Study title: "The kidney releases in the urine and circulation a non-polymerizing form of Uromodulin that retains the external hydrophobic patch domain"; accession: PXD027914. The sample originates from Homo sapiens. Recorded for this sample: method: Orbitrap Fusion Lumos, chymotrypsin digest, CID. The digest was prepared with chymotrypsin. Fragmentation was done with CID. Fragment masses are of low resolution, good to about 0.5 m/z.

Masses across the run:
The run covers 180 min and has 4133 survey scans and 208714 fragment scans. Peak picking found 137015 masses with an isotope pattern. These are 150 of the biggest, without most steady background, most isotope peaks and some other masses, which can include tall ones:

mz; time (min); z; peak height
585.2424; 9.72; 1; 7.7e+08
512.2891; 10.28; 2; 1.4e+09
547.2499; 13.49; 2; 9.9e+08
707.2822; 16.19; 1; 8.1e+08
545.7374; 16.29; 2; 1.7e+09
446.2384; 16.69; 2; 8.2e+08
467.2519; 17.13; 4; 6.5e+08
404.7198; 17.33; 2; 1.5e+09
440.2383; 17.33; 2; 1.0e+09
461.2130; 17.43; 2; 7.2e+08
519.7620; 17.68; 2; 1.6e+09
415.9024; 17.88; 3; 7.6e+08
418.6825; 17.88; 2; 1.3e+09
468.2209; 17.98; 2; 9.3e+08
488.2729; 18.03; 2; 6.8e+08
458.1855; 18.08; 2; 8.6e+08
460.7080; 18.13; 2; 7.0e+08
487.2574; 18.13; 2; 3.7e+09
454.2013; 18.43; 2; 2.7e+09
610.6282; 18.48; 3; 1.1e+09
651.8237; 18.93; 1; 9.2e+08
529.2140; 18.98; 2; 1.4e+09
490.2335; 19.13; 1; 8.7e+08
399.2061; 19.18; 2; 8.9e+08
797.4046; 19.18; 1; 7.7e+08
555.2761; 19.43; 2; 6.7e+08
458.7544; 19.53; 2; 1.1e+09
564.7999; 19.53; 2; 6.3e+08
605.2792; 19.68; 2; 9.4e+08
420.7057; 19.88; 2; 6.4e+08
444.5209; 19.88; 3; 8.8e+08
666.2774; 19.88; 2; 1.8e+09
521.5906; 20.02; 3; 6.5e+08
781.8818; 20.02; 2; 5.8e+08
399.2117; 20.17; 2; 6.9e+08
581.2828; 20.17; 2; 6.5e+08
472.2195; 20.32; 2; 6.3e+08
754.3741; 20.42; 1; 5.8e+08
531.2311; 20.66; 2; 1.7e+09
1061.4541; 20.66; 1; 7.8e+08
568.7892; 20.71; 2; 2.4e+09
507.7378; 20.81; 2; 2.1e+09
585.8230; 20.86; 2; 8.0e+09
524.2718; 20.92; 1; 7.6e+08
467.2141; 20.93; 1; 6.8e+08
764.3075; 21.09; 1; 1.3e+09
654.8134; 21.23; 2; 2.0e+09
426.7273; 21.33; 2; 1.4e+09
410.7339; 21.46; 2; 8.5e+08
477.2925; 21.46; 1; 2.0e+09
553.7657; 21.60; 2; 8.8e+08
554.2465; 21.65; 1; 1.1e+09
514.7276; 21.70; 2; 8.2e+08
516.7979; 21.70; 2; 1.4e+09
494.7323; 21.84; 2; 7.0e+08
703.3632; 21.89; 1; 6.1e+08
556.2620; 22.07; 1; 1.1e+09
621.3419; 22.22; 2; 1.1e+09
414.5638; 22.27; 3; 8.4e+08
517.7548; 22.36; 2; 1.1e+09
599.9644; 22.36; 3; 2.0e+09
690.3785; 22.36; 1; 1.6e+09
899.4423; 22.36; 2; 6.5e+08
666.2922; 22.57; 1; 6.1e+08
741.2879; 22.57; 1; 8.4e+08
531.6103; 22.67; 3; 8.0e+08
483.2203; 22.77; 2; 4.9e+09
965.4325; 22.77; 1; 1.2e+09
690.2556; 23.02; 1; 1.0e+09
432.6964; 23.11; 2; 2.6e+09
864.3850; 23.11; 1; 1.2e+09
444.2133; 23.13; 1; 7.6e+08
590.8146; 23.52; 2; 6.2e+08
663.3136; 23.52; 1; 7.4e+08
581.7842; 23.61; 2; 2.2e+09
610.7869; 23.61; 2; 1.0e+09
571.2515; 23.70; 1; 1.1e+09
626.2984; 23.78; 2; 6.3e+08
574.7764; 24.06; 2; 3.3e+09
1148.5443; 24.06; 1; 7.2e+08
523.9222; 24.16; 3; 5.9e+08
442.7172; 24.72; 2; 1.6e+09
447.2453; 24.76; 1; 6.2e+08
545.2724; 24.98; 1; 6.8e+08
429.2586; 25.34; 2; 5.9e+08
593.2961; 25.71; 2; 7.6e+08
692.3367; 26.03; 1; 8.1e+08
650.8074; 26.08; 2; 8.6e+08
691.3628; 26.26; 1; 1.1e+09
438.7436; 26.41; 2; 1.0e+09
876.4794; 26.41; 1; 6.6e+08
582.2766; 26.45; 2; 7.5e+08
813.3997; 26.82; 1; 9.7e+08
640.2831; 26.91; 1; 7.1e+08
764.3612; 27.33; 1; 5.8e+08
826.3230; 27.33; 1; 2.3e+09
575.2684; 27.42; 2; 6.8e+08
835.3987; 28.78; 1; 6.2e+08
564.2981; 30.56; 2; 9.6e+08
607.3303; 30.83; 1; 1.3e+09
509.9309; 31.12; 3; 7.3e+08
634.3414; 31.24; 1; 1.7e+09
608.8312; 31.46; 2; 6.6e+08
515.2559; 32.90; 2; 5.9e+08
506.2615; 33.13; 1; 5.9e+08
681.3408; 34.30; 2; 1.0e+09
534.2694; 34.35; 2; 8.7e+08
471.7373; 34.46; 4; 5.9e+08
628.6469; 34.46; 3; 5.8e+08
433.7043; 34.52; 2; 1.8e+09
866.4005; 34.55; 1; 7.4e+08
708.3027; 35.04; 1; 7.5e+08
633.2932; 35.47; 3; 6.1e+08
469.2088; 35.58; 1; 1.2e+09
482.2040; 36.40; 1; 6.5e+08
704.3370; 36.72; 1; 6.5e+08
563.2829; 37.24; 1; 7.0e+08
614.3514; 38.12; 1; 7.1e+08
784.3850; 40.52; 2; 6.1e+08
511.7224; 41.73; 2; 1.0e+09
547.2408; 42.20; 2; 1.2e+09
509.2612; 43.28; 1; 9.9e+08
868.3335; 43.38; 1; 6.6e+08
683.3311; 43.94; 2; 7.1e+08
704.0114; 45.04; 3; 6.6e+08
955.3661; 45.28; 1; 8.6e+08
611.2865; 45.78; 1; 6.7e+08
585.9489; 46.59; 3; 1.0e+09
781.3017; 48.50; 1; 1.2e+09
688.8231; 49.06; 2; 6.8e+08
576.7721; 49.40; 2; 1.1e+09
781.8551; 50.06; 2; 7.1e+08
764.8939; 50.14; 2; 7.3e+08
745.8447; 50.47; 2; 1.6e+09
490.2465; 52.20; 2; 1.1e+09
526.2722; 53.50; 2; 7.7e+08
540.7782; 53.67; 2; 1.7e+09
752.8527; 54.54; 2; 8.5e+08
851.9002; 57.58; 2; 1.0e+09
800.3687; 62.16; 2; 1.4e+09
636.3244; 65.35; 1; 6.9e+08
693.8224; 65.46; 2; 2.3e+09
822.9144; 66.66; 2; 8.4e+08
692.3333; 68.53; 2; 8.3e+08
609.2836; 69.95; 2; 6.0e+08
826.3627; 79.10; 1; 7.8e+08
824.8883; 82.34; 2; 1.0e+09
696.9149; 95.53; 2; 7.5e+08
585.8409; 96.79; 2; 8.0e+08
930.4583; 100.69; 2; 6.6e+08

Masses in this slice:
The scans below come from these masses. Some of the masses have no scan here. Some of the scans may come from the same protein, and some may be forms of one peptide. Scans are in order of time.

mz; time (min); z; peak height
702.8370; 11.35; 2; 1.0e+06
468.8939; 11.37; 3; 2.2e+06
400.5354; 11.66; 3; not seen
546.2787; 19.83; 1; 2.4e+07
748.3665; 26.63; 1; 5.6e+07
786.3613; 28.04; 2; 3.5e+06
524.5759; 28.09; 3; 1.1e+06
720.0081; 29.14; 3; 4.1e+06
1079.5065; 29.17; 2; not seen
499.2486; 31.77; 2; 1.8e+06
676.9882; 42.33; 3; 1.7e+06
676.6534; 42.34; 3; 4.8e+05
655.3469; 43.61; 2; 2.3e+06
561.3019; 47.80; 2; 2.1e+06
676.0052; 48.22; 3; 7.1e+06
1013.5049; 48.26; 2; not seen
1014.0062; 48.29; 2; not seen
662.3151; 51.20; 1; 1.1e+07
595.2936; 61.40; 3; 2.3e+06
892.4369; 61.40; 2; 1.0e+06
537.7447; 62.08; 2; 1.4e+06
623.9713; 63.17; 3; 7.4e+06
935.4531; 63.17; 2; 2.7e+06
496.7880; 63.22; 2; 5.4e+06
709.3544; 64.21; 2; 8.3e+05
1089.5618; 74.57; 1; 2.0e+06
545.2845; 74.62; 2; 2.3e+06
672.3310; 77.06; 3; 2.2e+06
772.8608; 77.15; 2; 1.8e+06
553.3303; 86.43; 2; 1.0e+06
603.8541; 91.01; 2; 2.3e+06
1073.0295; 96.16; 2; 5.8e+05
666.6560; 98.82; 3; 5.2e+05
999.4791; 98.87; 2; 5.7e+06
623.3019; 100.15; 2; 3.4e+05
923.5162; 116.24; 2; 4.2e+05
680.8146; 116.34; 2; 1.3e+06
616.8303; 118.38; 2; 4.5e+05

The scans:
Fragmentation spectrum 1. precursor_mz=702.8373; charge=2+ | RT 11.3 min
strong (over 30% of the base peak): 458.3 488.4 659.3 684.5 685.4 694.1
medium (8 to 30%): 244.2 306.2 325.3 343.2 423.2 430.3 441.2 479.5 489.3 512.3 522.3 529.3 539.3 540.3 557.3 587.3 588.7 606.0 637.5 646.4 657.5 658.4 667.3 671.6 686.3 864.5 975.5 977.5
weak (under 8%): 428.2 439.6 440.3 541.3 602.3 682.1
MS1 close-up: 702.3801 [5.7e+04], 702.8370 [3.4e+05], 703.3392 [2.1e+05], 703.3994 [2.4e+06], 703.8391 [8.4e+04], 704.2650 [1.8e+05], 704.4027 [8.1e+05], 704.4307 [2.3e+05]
Proposed peptide: RRDSC(cam)KGDSGGPL
Probability: 0.99
From: Complement factor D (CFD, P00746)
Interpreted peaks: 488.4 = b_8++; 694.1 = p-H2O++; 977.5 = y_10; 975.5 = b_8; 343.2 = y_4; 657.5 = b_5-H2O; 430.3 = y_5; 637.5 = b_12++; 325.3 = y_4-H2O; 428.2 = b_3; 602.3 = y_7

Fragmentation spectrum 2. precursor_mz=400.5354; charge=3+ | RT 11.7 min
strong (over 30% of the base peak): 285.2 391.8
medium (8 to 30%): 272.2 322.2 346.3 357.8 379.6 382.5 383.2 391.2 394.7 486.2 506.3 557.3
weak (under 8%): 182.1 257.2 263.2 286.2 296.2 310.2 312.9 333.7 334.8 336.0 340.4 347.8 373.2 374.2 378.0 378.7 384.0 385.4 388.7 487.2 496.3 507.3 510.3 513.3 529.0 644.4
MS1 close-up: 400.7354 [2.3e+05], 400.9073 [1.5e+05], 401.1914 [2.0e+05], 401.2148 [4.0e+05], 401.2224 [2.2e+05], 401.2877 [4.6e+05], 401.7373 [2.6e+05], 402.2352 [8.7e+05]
Proposed peptide: REAEAHARPY
Probability: 0.99
From: Complement factor D (CFD, P00746)
Interpreted peaks: 383.2 = b_7++; 357.8 = y_6++; 506.3 = y_4; 394.7 = p-H2O+++; 486.2 = b_4; 322.2 = y_5++; 557.3 = b_5; 347.8 = b_6++; 507.3 = y_4 iso1; 487.2 = b_4 iso1; 182.1 = y_1

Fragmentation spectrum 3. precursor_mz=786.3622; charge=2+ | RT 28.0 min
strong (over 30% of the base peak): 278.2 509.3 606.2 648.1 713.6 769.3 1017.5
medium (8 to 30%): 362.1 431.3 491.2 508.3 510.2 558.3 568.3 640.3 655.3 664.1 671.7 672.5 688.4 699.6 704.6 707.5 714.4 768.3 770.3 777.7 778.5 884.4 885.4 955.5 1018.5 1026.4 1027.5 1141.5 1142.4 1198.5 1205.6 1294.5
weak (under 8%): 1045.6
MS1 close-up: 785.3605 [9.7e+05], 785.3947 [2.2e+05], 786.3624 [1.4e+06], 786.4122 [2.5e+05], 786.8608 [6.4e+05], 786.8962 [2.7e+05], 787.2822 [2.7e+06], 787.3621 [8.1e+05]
Proposed peptide: SAAHC(cam)LEDAADGKVQ
Probability: 0.99
From: Complement factor D (CFD, P00746)
Interpreted peaks: 509.3 = b_5-H2O; 713.6 = b_14++; 769.3 = b_7; 1141.5 = b_11; 1142.4 = b_11 iso1; 884.4 = b_8; 1026.4 = b_10; 707.5 = y_13++; 671.7 = y_12++; 688.4 = y_7; 431.3 = y_4; 955.5 = b_9; 510.2 = b_5-H2O iso1; 1205.6 = y_11; 1198.5 = b_12; 885.4 = b_8 iso1; 640.3 = b_6; 770.3 = b_7 iso1; 1045.6 = y_10

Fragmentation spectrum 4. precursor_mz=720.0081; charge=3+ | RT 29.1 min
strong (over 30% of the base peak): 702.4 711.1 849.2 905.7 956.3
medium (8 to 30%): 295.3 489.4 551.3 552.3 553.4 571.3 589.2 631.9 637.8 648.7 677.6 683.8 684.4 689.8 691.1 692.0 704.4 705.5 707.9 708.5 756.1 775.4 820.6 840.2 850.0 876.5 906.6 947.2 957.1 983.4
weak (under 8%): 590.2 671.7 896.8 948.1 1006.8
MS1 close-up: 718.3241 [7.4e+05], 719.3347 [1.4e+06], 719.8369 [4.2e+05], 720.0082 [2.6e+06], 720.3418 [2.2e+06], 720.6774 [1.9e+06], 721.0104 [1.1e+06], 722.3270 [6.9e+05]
Proposed peptide: SC(cam)TLGEKFEETTADGRKTQ
Probability: 0.99
From: Fatty acid-binding protein 5 (FABP5, Q01469)
Interpreted peaks: 956.3 = y_17++ or b_17++; 849.2 = y_15++; 905.7 = y_16++; 589.2 = y_5; 637.8 = b_17+++ or y_17+++; 756.1 = y_13++; 704.4 = y_6; 775.4 = y_7; 692.0 = y_12++; 947.2 = b_17-H2O++ or y_17-H2O++; 295.3 = y_5++; 820.6 = y_14++; 571.3 = y_5-H2O; 876.5 = y_8; 489.4 = y_9++; 590.2 = y_5 iso1; 1006.8 = b_18++; 896.8 = y_16-H2O++; 671.7 = b_18+++

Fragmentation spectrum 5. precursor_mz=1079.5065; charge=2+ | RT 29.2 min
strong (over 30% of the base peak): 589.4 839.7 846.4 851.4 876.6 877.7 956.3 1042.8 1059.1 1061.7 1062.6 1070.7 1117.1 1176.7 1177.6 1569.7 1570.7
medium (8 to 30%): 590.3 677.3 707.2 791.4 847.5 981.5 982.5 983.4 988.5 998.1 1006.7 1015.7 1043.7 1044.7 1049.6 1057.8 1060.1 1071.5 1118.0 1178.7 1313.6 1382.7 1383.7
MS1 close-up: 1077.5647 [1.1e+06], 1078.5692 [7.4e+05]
Same neutral mass as scan 4, at another charge and at about the same time. Recurring here: scan 4's b_18++, y_5 and y_8.
Proposed peptide: SC(cam)TLGEKFEETTADGRKTQ
Probability: 0.90
From: Fatty acid-binding protein 5 (FABP5, Q01469)
Interpreted peaks: 1070.7 = p-H2O++; 589.4 = y_5; 956.3 = y_17++ or b_17++; 876.6 = y_8; 1570.7 = b_14 iso1; 1569.7 = b_14; 1382.7 = y_12; 590.3 = y_5 iso1; 1006.7 = b_18++

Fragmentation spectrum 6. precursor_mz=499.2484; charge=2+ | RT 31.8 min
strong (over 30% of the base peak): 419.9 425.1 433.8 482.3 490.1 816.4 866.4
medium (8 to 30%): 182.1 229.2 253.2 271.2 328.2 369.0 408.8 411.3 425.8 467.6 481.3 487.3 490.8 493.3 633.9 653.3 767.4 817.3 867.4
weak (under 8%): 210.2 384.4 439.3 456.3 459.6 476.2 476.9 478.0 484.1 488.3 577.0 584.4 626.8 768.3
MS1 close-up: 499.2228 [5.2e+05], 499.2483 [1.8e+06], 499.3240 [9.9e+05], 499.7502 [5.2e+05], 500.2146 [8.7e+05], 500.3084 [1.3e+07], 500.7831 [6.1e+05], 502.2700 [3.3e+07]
Proposed peptide: NGAHLC(cam)GGVL
Probability: 0.80
From: Complement factor D (CFD, P00746), if the peptide is right
Interpreted peaks: 433.8 = b_9++; 866.4 = b_9; 490.1 = p-H2O++; 767.4 = b_8; 867.4 = b_9 iso1; 493.3 = b_5; 653.3 = b_6; 476.2 = b_5-NH3; 384.4 = b_8++; 768.3 = b_8 iso1

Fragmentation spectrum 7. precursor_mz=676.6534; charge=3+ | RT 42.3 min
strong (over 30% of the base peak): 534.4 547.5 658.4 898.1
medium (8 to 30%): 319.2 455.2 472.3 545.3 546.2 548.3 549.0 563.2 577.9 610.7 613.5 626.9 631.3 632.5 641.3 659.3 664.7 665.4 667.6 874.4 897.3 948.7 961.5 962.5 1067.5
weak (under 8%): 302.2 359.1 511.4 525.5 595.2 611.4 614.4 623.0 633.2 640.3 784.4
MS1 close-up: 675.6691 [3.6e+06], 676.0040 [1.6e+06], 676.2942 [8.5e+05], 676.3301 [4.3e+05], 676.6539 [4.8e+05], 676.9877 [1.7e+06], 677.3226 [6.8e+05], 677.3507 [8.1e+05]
Proposed peptide: TTLRDASESPGENC(cam)QHLL
Probability: 0.90
From: Tetratricopeptide repeat protein 38 (TTC38, Q5R3I4)
Interpreted peaks: 534.4 = y_9++; 658.4 = b_6; 961.5 = b_9; 472.3 = b_4; 577.9 = y_10++; 455.2 = b_4-NH3; 641.3 = b_6-NH3; 874.4 = b_8; 1067.5 = y_9; 962.5 = b_9 iso1; 784.4 = y_6; 623.0 = b_12++; 640.3 = b_6-H2O

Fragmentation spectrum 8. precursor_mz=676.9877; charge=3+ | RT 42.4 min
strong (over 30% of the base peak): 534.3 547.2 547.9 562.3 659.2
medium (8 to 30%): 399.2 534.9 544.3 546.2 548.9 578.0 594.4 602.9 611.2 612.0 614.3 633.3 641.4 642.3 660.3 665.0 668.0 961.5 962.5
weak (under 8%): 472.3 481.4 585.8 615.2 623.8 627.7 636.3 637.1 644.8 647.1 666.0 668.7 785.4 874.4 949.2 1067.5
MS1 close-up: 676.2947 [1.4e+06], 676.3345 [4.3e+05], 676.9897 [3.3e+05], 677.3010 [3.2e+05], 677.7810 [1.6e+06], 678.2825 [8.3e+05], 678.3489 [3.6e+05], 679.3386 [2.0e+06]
Proposed peptide: TTLRDASESPGENC(cam)QHLL at M+1
Probability: 0.90
From: Tetratricopeptide repeat protein 38 (TTC38, Q5R3I4)
Interpreted peaks: 534.3 = y_9++; 961.5 = b_9; 641.4 = b_6-NH3; 578.0 = y_10++; 962.5 = b_9 iso1; 633.3 = b_17+++ or y_11-H2O++; 472.3 = b_4; 874.4 = b_8; 1067.5 = y_9; 949.2 = b_17++; 481.4 = b_9++

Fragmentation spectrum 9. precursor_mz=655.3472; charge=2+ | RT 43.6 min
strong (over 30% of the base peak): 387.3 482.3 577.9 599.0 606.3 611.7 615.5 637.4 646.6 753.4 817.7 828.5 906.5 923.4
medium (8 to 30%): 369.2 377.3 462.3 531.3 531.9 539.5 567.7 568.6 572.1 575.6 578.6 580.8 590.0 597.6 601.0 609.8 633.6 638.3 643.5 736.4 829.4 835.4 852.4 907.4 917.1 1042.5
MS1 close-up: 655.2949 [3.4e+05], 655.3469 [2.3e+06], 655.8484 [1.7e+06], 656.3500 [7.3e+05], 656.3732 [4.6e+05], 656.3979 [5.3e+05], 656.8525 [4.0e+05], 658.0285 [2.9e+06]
Proposed peptide: (pyro)-QRVDRDVAPGTL
Probability: 0.99
From: Complement factor D (CFD, P00746)
Interpreted peaks: 646.6 = p-H2O++; 906.5 = b_8-NH3; 482.3 = b_4; 828.5 = y_8; 387.3 = y_4; 753.4 = b_6; 923.4 = b_8; 638.3 = b_5; 377.3 = b_6++; 462.3 = b_8++; 369.2 = y_4-H2O; 590.0 = b_11++; 907.4 = b_8-NH3 iso1; 829.4 = y_8 iso1; 736.4 = b_6-NH3; 1042.5 = y_10; 835.4 = b_7-NH3; 852.4 = b_7

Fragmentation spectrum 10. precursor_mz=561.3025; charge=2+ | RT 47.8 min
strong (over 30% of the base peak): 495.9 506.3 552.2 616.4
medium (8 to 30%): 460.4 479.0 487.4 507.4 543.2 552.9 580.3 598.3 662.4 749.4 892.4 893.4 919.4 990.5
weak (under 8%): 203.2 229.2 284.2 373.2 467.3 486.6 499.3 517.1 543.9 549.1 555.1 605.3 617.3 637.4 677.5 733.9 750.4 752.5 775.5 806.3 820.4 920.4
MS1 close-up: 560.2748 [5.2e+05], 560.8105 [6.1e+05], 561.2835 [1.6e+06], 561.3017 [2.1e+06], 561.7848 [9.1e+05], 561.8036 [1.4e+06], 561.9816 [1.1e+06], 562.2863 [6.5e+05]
Proposed peptide: STLASGVPSRF
Probability: 0.99
Interpreted peaks: 506.3 = y_4; 552.2 = p-H2O++; 616.4 = b_7; 460.4 = b_5; 507.4 = y_4 iso1; 598.3 = b_7-H2O; 749.4 = y_7; 662.4 = y_6; 479.0 = b_10++; 820.4 = y_8; 373.2 = b_4; 617.3 = b_7 iso1; 284.2 = b_3-H2O; 605.3 = y_5; 499.3 = b_6-H2O; 750.4 = y_7 iso1; 467.3 = y_9++

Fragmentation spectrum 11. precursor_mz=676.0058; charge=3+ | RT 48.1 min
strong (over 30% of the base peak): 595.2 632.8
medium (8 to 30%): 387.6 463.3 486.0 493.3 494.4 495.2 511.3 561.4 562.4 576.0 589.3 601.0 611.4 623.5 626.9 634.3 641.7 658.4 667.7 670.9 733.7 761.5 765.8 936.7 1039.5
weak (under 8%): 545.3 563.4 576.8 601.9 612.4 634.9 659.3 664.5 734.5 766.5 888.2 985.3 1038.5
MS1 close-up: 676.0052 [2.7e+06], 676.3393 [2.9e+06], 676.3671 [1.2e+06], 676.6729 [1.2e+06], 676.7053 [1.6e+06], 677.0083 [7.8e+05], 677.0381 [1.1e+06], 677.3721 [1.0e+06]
Proposed peptide: RAVPHPDSQPDTIDHDLL
Probability: 0.90
From: Complement factor D (CFD, P00746)
Interpreted peaks: 561.4 = b_5; 733.7 = y_13++; 658.4 = b_6; 601.0 = b_11++; 387.6 = b_7++; 765.8 = b_14++; 495.2 = b_9++; 659.3 = b_6 iso1; 1038.5 = y_9

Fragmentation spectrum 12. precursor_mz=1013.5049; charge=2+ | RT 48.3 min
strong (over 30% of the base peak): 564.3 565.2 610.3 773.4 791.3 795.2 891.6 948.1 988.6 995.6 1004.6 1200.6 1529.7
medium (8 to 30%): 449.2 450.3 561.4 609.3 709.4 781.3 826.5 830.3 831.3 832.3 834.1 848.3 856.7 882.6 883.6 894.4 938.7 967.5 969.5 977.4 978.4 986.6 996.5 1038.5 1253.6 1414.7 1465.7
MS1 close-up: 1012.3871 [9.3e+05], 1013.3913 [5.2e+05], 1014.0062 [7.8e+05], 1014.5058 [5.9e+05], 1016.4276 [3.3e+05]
Proposed peptide: RAVPHPDSQPDTIDHDLL
Probability: 0.99
From: Complement factor D (CFD, P00746)
Interpreted peaks: 891.6 = b_16++; 948.1 = b_17++; 773.4 = b_7; 1529.7 = b_14; 988.6 = b_9; 1200.6 = b_11; 1004.6 = p-H2O++; 1253.6 = y_11; 561.4 = b_5; 1465.7 = y_13; 826.5 = y_7; 834.1 = b_15++; 1038.5 = y_9; 1414.7 = b_13

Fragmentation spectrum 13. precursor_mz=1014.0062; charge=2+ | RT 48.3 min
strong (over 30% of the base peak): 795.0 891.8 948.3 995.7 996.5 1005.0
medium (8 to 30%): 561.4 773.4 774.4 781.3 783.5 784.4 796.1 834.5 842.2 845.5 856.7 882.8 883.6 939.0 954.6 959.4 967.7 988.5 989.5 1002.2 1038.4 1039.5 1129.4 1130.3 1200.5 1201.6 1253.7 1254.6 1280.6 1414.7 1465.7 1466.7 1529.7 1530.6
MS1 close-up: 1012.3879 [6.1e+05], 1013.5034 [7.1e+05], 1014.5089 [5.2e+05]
Proposed peptide: RAVPHPDSQPDTIDHDLL at M+1
Probability: 0.90
From: Complement factor D (CFD, P00746)
Interpreted peaks: 891.8 = b_16++; 948.3 = b_17++; 773.4 = b_7; 988.5 = b_9; 1200.5 = b_11; 989.5 = b_9 iso1; 1529.7 = b_14; 1253.7 = y_11; 1201.6 = b_11 iso1; 1038.4 = y_9; 1465.7 = y_13; 561.4 = b_5; 1414.7 = b_13

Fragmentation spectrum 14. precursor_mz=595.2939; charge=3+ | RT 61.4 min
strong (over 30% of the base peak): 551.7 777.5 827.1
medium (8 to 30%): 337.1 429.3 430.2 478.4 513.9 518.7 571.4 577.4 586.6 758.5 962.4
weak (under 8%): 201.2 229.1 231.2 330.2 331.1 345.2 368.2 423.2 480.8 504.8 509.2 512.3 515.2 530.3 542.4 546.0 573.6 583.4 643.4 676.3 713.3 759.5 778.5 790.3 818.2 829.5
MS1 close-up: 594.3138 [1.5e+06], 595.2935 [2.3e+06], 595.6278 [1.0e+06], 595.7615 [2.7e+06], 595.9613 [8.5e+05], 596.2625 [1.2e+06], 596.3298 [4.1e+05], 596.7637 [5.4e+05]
Proposed peptide: SAAHC(cam)LEDAADGKVQVL
Probability: 0.90
From: Complement factor D (CFD, P00746)
Interpreted peaks: 827.1 = b_16++; 777.5 = b_15++; 551.7 = b_16+++; 513.9 = b_10++; 571.4 = b_11++; 518.7 = b_15+++; 758.5 = y_7; 586.6 = y_5; 478.4 = b_9++; 643.4 = y_6; 509.2 = b_5-H2O; 713.3 = b_14++; 759.5 = y_7 iso1; 504.8 = b_10-H2O++; 829.5 = y_8; 231.2 = y_2

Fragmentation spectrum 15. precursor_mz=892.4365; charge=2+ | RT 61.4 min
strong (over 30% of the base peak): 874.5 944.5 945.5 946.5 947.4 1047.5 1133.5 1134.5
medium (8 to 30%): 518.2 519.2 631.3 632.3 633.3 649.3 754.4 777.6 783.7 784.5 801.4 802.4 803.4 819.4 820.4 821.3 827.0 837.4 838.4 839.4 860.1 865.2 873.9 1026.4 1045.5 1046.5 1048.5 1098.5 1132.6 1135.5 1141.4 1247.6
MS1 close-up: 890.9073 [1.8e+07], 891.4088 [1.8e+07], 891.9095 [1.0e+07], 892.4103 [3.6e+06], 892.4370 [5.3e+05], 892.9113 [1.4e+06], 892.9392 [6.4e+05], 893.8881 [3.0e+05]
Proposed peptide: no confident match

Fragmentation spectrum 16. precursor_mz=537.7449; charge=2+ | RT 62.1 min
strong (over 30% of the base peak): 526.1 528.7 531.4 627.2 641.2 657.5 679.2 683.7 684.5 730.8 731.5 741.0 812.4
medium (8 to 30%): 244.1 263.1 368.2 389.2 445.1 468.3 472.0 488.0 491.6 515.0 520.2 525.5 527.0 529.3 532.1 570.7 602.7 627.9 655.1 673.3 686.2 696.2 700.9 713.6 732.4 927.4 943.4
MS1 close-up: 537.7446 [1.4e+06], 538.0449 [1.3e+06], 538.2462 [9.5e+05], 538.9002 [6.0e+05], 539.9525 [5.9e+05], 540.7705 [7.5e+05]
Proposed peptide: FDEYMKEL
Probability: 0.99
From: Fatty acid-binding protein 5 (FABP5, Q01469)
Interpreted peaks: 812.4 = y_6; 528.7 = p-H2O++; 520.2 = y_4; 943.4 = b_7; 263.1 = b_2; 686.2 = b_5; 389.2 = y_3; 244.1 = y_2-NH3; 927.4 = y_7

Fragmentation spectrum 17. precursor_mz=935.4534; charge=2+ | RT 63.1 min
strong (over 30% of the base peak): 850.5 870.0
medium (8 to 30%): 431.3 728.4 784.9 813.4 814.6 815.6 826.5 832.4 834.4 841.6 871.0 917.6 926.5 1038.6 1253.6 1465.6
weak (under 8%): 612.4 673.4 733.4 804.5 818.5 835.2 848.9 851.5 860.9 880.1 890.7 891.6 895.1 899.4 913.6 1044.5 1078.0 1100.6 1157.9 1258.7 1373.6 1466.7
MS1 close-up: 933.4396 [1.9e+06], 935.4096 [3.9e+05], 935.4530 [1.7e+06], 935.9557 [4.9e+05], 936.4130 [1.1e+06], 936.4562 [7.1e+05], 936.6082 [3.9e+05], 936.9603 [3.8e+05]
Compared with scan 12, the neutral mass is about 156.10 Da lighter. The peaks in common include scan 12's y_7, y_9, y_11 and y_13. Moved by the same mass, divided by the ion's charge: that scan's b_9 to 832.4 (b_8 here), b_11 to 1044.5 (b_10 here), b_13 to 1258.7 (b_12 here), b_14 to 1373.6 (b_13 here), b_16++ to 813.4 (b_15++ here).
Proposed peptide: AVPHPDSQPDTIDHDLL
Probability: 0.99
From: Complement factor D (CFD, P00746)
Interpreted peaks: 850.5 = y_15++; 870.0 = b_16++; 1465.6 = y_13; 813.4 = b_15++; 1038.6 = y_9; 926.5 = p-H2O++; 841.6 = y_15-H2O++; 1253.6 = y_11; 832.4 = b_8; 826.5 = y_7; 1373.6 = b_13; 1044.5 = b_10; 1466.7 = y_13 iso1; 1258.7 = b_12; 733.4 = y_13++; 612.4 = y_5

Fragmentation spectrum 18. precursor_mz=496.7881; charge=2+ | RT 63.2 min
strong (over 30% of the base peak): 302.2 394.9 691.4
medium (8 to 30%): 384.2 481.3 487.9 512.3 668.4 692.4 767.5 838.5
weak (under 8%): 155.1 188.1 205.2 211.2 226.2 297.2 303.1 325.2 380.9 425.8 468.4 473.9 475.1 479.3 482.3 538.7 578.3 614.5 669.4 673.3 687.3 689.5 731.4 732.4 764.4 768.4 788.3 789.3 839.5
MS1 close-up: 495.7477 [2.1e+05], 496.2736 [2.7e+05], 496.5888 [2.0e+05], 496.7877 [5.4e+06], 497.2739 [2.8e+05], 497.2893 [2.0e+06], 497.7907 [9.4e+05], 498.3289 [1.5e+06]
Proposed peptide: GPAVRPLPW
Probability: 0.99
From: Complement factor D (CFD, P00746)
Interpreted peaks: 691.4 = b_7; 302.2 = y_2; 394.9 = b_8++; 481.3 = b_5; 692.4 = b_7 iso1; 668.4 = y_5; 487.9 = p-H2O++; 838.5 = y_7; 767.5 = y_6; 512.3 = y_4; 384.2 = y_6++; 297.2 = a_4; 578.3 = b_6; 226.2 = b_3; 205.2 = y_1; 669.4 = y_5 iso1; 325.2 = b_4; 468.4 = y_8++; 839.5 = y_7 iso1; 188.1 = y_1-NH3; 482.3 = b_5 iso1; 768.4 = y_6 iso1; 155.1 = b_2

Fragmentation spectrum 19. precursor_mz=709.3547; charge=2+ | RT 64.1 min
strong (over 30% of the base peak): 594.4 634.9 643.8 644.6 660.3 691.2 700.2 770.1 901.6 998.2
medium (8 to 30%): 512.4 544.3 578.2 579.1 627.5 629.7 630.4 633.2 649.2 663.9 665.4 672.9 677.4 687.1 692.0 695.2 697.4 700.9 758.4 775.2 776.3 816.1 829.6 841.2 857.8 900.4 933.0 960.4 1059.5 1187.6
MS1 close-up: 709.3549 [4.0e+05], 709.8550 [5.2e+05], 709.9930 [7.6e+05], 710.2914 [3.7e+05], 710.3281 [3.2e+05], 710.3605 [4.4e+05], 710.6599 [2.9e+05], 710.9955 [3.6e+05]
Compared with scan 14, this peptide measures about 366.17 Da lighter. Recurring here: scan 14's y_7 and y_8. Moved by the same mass, divided by the ion's charge: scan 14's b_15++ to 594.4 (b_11++ here).
Proposed peptide: C(cam)LEDAADGKVQVL
Probability: 0.99
From: Complement factor D (CFD, P00746)
Interpreted peaks: 643.8 = y_6 or b_12++; 700.2 = p-H2O++; 594.4 = b_11++; 660.3 = b_6; 1187.6 = b_11; 775.2 = b_7; 829.6 = y_8; 629.7 = y_12++; 758.4 = y_7; 1059.5 = b_10; 960.4 = b_9; 776.3 = b_7 iso1; 900.4 = y_9

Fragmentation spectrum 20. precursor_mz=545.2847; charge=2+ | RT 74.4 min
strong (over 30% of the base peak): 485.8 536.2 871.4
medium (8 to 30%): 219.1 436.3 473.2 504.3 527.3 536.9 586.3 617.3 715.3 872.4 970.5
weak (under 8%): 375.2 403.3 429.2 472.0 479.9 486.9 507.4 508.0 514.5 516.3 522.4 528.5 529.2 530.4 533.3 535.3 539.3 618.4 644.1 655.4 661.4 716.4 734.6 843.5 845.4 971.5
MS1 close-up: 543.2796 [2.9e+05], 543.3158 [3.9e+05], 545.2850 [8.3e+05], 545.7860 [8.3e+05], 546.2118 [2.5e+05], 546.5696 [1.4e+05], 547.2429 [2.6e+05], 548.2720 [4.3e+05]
Proposed peptide: VC(cam)GGVLEGVVT
Probability: 0.99
From: Complement factor D (CFD, P00746)
Interpreted peaks: 871.4 = b_9; 536.2 = p-H2O++; 970.5 = b_10; 617.3 = y_6; 473.2 = b_5; 219.1 = y_2; 715.3 = b_7; 872.4 = b_9 iso1; 504.3 = y_5; 586.3 = b_6; 375.2 = y_4; 971.5 = b_10 iso1; 843.5 = a_9; 618.4 = y_6 iso1

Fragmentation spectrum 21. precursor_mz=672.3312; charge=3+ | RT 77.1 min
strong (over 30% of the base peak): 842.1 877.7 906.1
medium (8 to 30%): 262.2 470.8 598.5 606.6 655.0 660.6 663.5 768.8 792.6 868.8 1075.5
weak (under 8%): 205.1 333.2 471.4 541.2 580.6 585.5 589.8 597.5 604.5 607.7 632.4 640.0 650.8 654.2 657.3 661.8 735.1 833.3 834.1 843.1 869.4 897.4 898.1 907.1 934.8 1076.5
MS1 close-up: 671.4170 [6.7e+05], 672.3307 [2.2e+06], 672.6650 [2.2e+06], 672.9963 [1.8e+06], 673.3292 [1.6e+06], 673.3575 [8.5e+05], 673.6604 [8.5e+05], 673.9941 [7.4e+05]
Proposed peptide: QRVDRDVAPGTLC(cam)DVAGW
Probability: 0.99
From: Complement factor D (CFD, P00746)
Interpreted peaks: 877.7 = b_16++; 906.1 = b_17++; 842.1 = b_15++; 470.8 = b_8++; 868.8 = b_16-H2O++ or b_16-NH3++; 598.5 = b_11++; 655.0 = b_12++; 262.2 = y_2; 792.6 = b_14++; 1075.5 = y_10; 333.2 = y_3; 1076.5 = y_10 iso1; 735.1 = b_13++; 205.1 = y_1

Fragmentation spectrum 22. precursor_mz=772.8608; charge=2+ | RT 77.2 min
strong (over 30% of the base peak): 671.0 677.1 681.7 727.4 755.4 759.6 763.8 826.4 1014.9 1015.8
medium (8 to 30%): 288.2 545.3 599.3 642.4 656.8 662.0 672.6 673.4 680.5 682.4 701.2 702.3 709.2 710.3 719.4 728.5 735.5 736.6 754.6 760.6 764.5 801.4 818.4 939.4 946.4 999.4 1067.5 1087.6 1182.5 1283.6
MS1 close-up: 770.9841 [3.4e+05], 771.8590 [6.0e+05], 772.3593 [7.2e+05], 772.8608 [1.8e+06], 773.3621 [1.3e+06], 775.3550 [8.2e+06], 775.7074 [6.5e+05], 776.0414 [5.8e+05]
Proposed peptide: NFTDGALVQHQEW
Probability: 0.99
From: Fatty acid-binding protein 5 (FABP5, Q01469) (or a close relative)
Interpreted peaks: 671.0 = b_12++; 763.8 = p-H2O++; 826.4 = y_6; 727.4 = y_5; 939.4 = y_7; 599.3 = y_4; 1067.5 = y_9; 719.4 = b_7; 1283.6 = y_11; 702.3 = b_7-NH3; 818.4 = b_8; 1182.5 = y_10; 728.5 = y_5 iso1; 710.3 = y_5-NH3; 946.4 = b_9; 709.2 = y_5-H2O; 801.4 = b_8-NH3; 642.4 = y_11++

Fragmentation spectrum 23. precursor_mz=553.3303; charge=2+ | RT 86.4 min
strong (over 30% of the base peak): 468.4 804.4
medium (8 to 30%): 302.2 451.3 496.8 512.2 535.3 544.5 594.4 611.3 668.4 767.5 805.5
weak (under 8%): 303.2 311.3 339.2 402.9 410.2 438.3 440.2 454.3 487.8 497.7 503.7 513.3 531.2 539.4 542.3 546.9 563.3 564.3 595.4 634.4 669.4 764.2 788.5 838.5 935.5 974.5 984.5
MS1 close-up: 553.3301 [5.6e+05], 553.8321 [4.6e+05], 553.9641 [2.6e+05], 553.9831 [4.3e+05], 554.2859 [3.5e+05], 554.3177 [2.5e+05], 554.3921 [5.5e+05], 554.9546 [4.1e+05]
Relative to scan 18, this peptide measures about 113.08 Da heavier. Shared peaks include that scan's y_2, y_4, y_5, y_6, y_7 and y_8++. Shifted by that mass, divided by the ion's charge: that scan's b_3 to 339.2 (b_4 here), b_4 to 438.3 (b_5 here), b_5 to 594.4 (b_6 here), b_7 to 804.4 (b_8 here), b_8++ to 451.3 (b_9++ here).
Proposed peptide: LGPAVRPLPW
Probability: 0.99
From: Complement factor D (CFD, P00746)
Interpreted peaks: 468.4 = y_8++; 804.4 = b_8; 302.2 = y_2; 544.5 = p-H2O++; 668.4 = y_5; 594.4 = b_6; 496.8 = y_9++; 512.2 = y_4; 767.5 = y_6; 805.5 = b_8 iso1; 451.3 = b_9++; 438.3 = b_5; 838.5 = y_7; 669.4 = y_5 iso1; 513.3 = y_4 iso1; 339.2 = b_4; 595.4 = b_6 iso1; 935.5 = y_8; 311.3 = a_4

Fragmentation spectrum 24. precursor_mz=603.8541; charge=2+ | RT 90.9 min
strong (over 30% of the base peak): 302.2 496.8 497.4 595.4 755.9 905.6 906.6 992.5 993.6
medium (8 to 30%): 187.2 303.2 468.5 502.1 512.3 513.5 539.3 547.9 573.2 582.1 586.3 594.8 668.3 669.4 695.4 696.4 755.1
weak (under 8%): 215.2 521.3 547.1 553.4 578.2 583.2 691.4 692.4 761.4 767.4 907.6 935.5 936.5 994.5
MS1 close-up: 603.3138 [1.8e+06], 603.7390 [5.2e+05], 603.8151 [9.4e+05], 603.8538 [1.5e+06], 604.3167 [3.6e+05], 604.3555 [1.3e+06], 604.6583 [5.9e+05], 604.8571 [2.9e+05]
Relative to scan 23, this peptide measures about 101.05 Da heavier. Recurring here: that scan's y_2, y_4, y_5, y_6, y_8, y_8++ and y_9++. Moved by the same mass, divided by the ion's charge: scan 23's b_5 to 539.3 (b_6 here), b_6 to 695.4 (b_7 here), b_8 to 905.6 (b_9 here), b_9++ to 502.1 (b_10++ here).
Proposed peptide: TLGPAVRPLPW
Probability: 0.99
From: Complement factor D (CFD, P00746)
Interpreted peaks: 496.8 = y_9++; 302.2 = y_2; 992.5 = y_9; 905.6 = b_9; 468.5 = y_8++; 594.8 = p-H2O++; 668.3 = y_5; 502.1 = b_10++; 695.4 = b_7; 539.3 = b_6; 512.3 = y_4; 187.2 = a_2; 215.2 = b_2; 935.5 = y_8; 767.4 = y_6; 521.3 = b_6-H2O; 553.4 = y_10++

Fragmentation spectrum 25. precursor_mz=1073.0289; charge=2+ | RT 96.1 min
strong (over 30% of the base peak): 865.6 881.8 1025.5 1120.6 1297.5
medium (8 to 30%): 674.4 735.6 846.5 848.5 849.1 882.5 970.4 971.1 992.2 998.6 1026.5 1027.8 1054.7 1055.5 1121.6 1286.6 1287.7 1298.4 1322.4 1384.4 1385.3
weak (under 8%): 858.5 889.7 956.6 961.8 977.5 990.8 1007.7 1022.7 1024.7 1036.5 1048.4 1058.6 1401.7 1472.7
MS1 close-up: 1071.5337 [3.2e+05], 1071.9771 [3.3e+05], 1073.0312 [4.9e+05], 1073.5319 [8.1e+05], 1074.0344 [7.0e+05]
Proposed peptide: SKDVELADTLPEGDREALW at M+1
Probability: 0.90
From: Trehalase (TREH, O43280)
Interpreted peaks: 1054.7 = b_10-H2O or y_9-H2O; 849.1 = y_15-H2O++; 1286.6 = y_11; 1287.7 = y_11 iso1; 846.5 = y_7; 674.4 = y_5; 858.5 = b_8; 1401.7 = y_12; 1472.7 = y_13

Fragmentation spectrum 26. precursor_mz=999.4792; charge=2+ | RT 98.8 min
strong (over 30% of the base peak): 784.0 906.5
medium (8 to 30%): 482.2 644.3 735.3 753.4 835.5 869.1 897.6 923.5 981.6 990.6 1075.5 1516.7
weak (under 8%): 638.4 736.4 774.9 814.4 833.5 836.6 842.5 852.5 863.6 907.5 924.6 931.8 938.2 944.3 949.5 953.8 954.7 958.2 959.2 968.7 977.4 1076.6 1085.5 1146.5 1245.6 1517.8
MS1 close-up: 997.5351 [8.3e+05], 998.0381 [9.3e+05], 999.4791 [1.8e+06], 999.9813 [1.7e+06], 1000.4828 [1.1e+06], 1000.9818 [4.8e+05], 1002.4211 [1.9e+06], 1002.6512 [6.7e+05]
Against scan 21, this peptide measures about 17.03 Da lighter. Shared peaks include that scan's y_10. Shifted by that mass, divided by the ion's charge: that scan's b_14++ to 784.0, b_15++ to 833.5, b_16++ to 869.1, b_17++ to 897.6.
Proposed peptide: (pyro)-QRVDRDVAPGTLC(cam)DVAGW
Probability: 0.99
From: Complement factor D (CFD, P00746)
Interpreted peaks: 784.0 = b_14++; 906.5 = b_8-NH3; 1075.5 = y_10; 482.2 = b_4; 1516.7 = y_14; 923.5 = b_8; 753.4 = b_6; 897.6 = b_17++; 990.6 = p-H2O++; 869.1 = b_16++; 735.3 = b_6-H2O; 835.5 = b_7-NH3; 1146.5 = y_11; 907.5 = b_8-NH3 iso1; 833.5 = b_15++; 836.6 = b_7-NH3 iso1; 1245.6 = y_12; 852.5 = b_7; 924.6 = b_8 iso1; 1076.6 = y_10 iso1; 638.4 = b_5; 1517.8 = y_14 iso1

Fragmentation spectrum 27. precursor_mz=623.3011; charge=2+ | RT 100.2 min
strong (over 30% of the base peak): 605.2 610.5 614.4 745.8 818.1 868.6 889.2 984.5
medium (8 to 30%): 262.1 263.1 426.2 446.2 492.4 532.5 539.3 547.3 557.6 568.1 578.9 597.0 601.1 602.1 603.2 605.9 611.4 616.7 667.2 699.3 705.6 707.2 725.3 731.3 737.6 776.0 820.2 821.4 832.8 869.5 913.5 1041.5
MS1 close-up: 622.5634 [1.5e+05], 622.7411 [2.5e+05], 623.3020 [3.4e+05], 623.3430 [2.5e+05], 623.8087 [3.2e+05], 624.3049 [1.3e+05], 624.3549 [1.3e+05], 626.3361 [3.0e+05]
Proposed peptide: VAPGTLC(cam)DVAGW
Probability: 0.99
From: Complement factor D (CFD, P00746)
Interpreted peaks: 614.4 = p-H2O++; 984.5 = b_10; 913.5 = b_9; 539.3 = b_6; 707.2 = y_6; 820.2 = y_7; 699.3 = b_7; 547.3 = y_5; 426.2 = b_5; 262.1 = y_2; 1041.5 = b_11

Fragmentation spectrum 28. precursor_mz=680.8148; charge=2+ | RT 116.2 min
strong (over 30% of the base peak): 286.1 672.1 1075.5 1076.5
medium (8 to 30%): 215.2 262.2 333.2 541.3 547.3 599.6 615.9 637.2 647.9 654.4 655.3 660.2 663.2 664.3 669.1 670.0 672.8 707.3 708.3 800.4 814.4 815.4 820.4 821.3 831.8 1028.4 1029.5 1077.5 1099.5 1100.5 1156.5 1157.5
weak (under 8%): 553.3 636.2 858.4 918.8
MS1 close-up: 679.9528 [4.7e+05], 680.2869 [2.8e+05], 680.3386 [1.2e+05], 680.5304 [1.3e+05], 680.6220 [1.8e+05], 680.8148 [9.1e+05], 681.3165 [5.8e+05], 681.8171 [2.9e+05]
Relative to scan 27, the neutral mass is about 115.03 Da heavier. Recurring here: that scan's y_2, y_5, y_6 and y_7. Moved by the same mass: that scan's b_5 to 541.3 (b_6 here), b_6 to 654.4 (b_7 here), b_7 to 814.4 (b_8 here), b_9 to 1028.4 (b_10 here), b_10 to 1099.5 (b_11 here).
Proposed peptide: DVAPGTLC(cam)DVAGW
Probability: 0.99
From: Complement factor D (CFD, P00746)
Interpreted peaks: 1075.5 = y_10; 672.1 = p-H2O++; 286.1 = b_3; 654.4 = b_7; 820.4 = y_7; 707.3 = y_6; 1099.5 = b_11; 1028.4 = b_10; 541.3 = b_6; 814.4 = b_8; 1029.5 = b_10 iso1; 655.3 = b_7 iso1; 215.2 = b_2; 262.2 = y_2; 547.3 = y_5; 1156.5 = b_12; 333.2 = y_3; 636.2 = b_7-H2O

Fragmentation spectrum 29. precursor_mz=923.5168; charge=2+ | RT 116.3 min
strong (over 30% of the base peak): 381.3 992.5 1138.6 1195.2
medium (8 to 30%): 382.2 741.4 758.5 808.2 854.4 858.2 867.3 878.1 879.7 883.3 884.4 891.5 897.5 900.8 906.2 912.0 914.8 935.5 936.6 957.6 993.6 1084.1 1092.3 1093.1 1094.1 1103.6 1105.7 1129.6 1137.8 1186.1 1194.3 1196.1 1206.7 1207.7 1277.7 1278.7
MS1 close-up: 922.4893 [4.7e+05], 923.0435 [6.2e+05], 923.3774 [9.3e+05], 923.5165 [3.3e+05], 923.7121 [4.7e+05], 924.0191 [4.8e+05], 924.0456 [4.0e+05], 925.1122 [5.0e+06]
Compared with scan 24, the neutral mass is about 639.33 Da heavier. Shared peaks include that scan's y_8 and y_9. Shifted by that mass: that scan's b_2 to 854.4 (b_8 here).
Proposed peptide: (pyro)-QLSEKATLGPAVRPLPW
Probability: 0.90
From: Complement factor D (CFD, P00746)
Interpreted peaks: 992.5 = y_9; 993.6 = y_9 iso1; 1206.7 = y_11; 935.5 = y_8; 1105.7 = y_10; 741.4 = b_7; 854.4 = b_8; 1207.7 = y_11 iso1; 1277.7 = y_12

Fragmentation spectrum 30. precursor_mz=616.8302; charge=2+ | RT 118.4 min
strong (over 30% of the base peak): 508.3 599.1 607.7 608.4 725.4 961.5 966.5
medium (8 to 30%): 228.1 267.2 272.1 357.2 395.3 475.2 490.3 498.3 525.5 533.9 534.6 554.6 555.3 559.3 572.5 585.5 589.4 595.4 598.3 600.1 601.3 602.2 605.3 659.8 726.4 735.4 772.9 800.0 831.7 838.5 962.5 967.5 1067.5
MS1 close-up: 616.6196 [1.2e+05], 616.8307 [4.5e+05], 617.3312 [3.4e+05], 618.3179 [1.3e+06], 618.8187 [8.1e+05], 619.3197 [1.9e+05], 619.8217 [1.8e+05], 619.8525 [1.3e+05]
Proposed peptide: SIAPEQVLQTF
Probability: 0.99
From: Trehalase (TREH, O43280)
Interpreted peaks: 607.7 = p-H2O++; 725.4 = b_7; 961.5 = y_8; 966.5 = b_9; 508.3 = y_4; 838.5 = b_8; 267.2 = y_2; 272.1 = b_3; 598.3 = a_6; 395.3 = y_3; 735.4 = y_6; 1067.5 = b_10; 498.3 = b_5; 726.4 = b_7 iso1; 967.5 = b_9 iso1; 490.3 = y_4-H2O; 589.4 = y_5-H2O; 962.5 = y_8 iso1

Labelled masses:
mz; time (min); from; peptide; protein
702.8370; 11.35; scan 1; RRDSC(cam)KGDSGGPL; CFD
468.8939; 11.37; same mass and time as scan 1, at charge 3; RRDSC(cam)KGDSGGPL; CFD
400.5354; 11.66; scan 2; REAEAHARPY; CFD
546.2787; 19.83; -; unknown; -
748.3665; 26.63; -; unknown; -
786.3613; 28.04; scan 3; SAAHC(cam)LEDAADGKVQ; CFD
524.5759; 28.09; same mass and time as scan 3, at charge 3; SAAHC(cam)LEDAADGKVQ; CFD
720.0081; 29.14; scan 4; SC(cam)TLGEKFEETTADGRKTQ; FABP5
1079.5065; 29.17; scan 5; SC(cam)TLGEKFEETTADGRKTQ; FABP5
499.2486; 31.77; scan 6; NGAHLC(cam)GGVL (uncertain); CFD, if the peptide is right
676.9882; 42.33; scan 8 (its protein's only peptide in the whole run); TTLRDASESPGENC(cam)QHLL at M+1; TTC38 (rests on one peptide)
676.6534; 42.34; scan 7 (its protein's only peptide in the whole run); TTLRDASESPGENC(cam)QHLL; TTC38 (rests on one peptide)
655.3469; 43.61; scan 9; (pyro)-QRVDRDVAPGTL; CFD
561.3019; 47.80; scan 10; STLASGVPSRF; -
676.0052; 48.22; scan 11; RAVPHPDSQPDTIDHDLL; CFD
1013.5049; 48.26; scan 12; RAVPHPDSQPDTIDHDLL; CFD
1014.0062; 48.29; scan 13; RAVPHPDSQPDTIDHDLL at M+1; CFD
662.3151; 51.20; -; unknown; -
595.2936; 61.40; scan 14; SAAHC(cam)LEDAADGKVQVL; CFD
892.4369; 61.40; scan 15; unknown; -
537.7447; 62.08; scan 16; FDEYMKEL; FABP5
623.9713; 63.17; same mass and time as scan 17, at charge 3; AVPHPDSQPDTIDHDLL; CFD
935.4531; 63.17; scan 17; AVPHPDSQPDTIDHDLL; CFD
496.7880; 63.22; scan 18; GPAVRPLPW; CFD
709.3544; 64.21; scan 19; C(cam)LEDAADGKVQVL; CFD
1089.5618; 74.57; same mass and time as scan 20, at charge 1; VC(cam)GGVLEGVVT; CFD
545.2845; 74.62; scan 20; VC(cam)GGVLEGVVT; CFD
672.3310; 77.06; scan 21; QRVDRDVAPGTLC(cam)DVAGW; CFD
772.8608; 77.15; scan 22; NFTDGALVQHQEW; FABP5 (or a close relative)
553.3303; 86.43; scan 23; LGPAVRPLPW; CFD
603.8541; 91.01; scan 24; TLGPAVRPLPW; CFD
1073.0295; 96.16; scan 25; SKDVELADTLPEGDREALW at M+1; TREH
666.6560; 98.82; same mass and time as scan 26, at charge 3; (pyro)-QRVDRDVAPGTLC(cam)DVAGW; CFD
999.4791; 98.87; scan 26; (pyro)-QRVDRDVAPGTLC(cam)DVAGW; CFD
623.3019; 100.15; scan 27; VAPGTLC(cam)DVAGW; CFD
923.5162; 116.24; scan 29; (pyro)-QLSEKATLGPAVRPLPW; CFD
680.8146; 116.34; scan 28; DVAPGTLC(cam)DVAGW; CFD
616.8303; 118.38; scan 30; SIAPEQVLQTF; TREH

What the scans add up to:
- Scans 1, 2, 3, 9, 11, 12, 13, 14, 17, 18, 19, 20, 21, 23, 24, 26, 27, 28 and 29: 16 peptides of Complement factor D (CFD, P00746). These scans cover residues 30-39, 63-79, 99-116, 119-153 and 200-223 of its 253 residues. Scan 6 may belong here too.
- Scans 4, 5, 16 and 22: 3 peptides of Fatty acid-binding protein 5 (FABP5, Q01469). These scans cover residues 19-26, 66-84 and 88-100 of its 135 residues. 1 of the peptides could also come from a close relative.
- Scans 25 and 30: 2 peptides of Trehalase (TREH, O43280). These scans cover residues 60-70 and 291-309 of its 583 residues.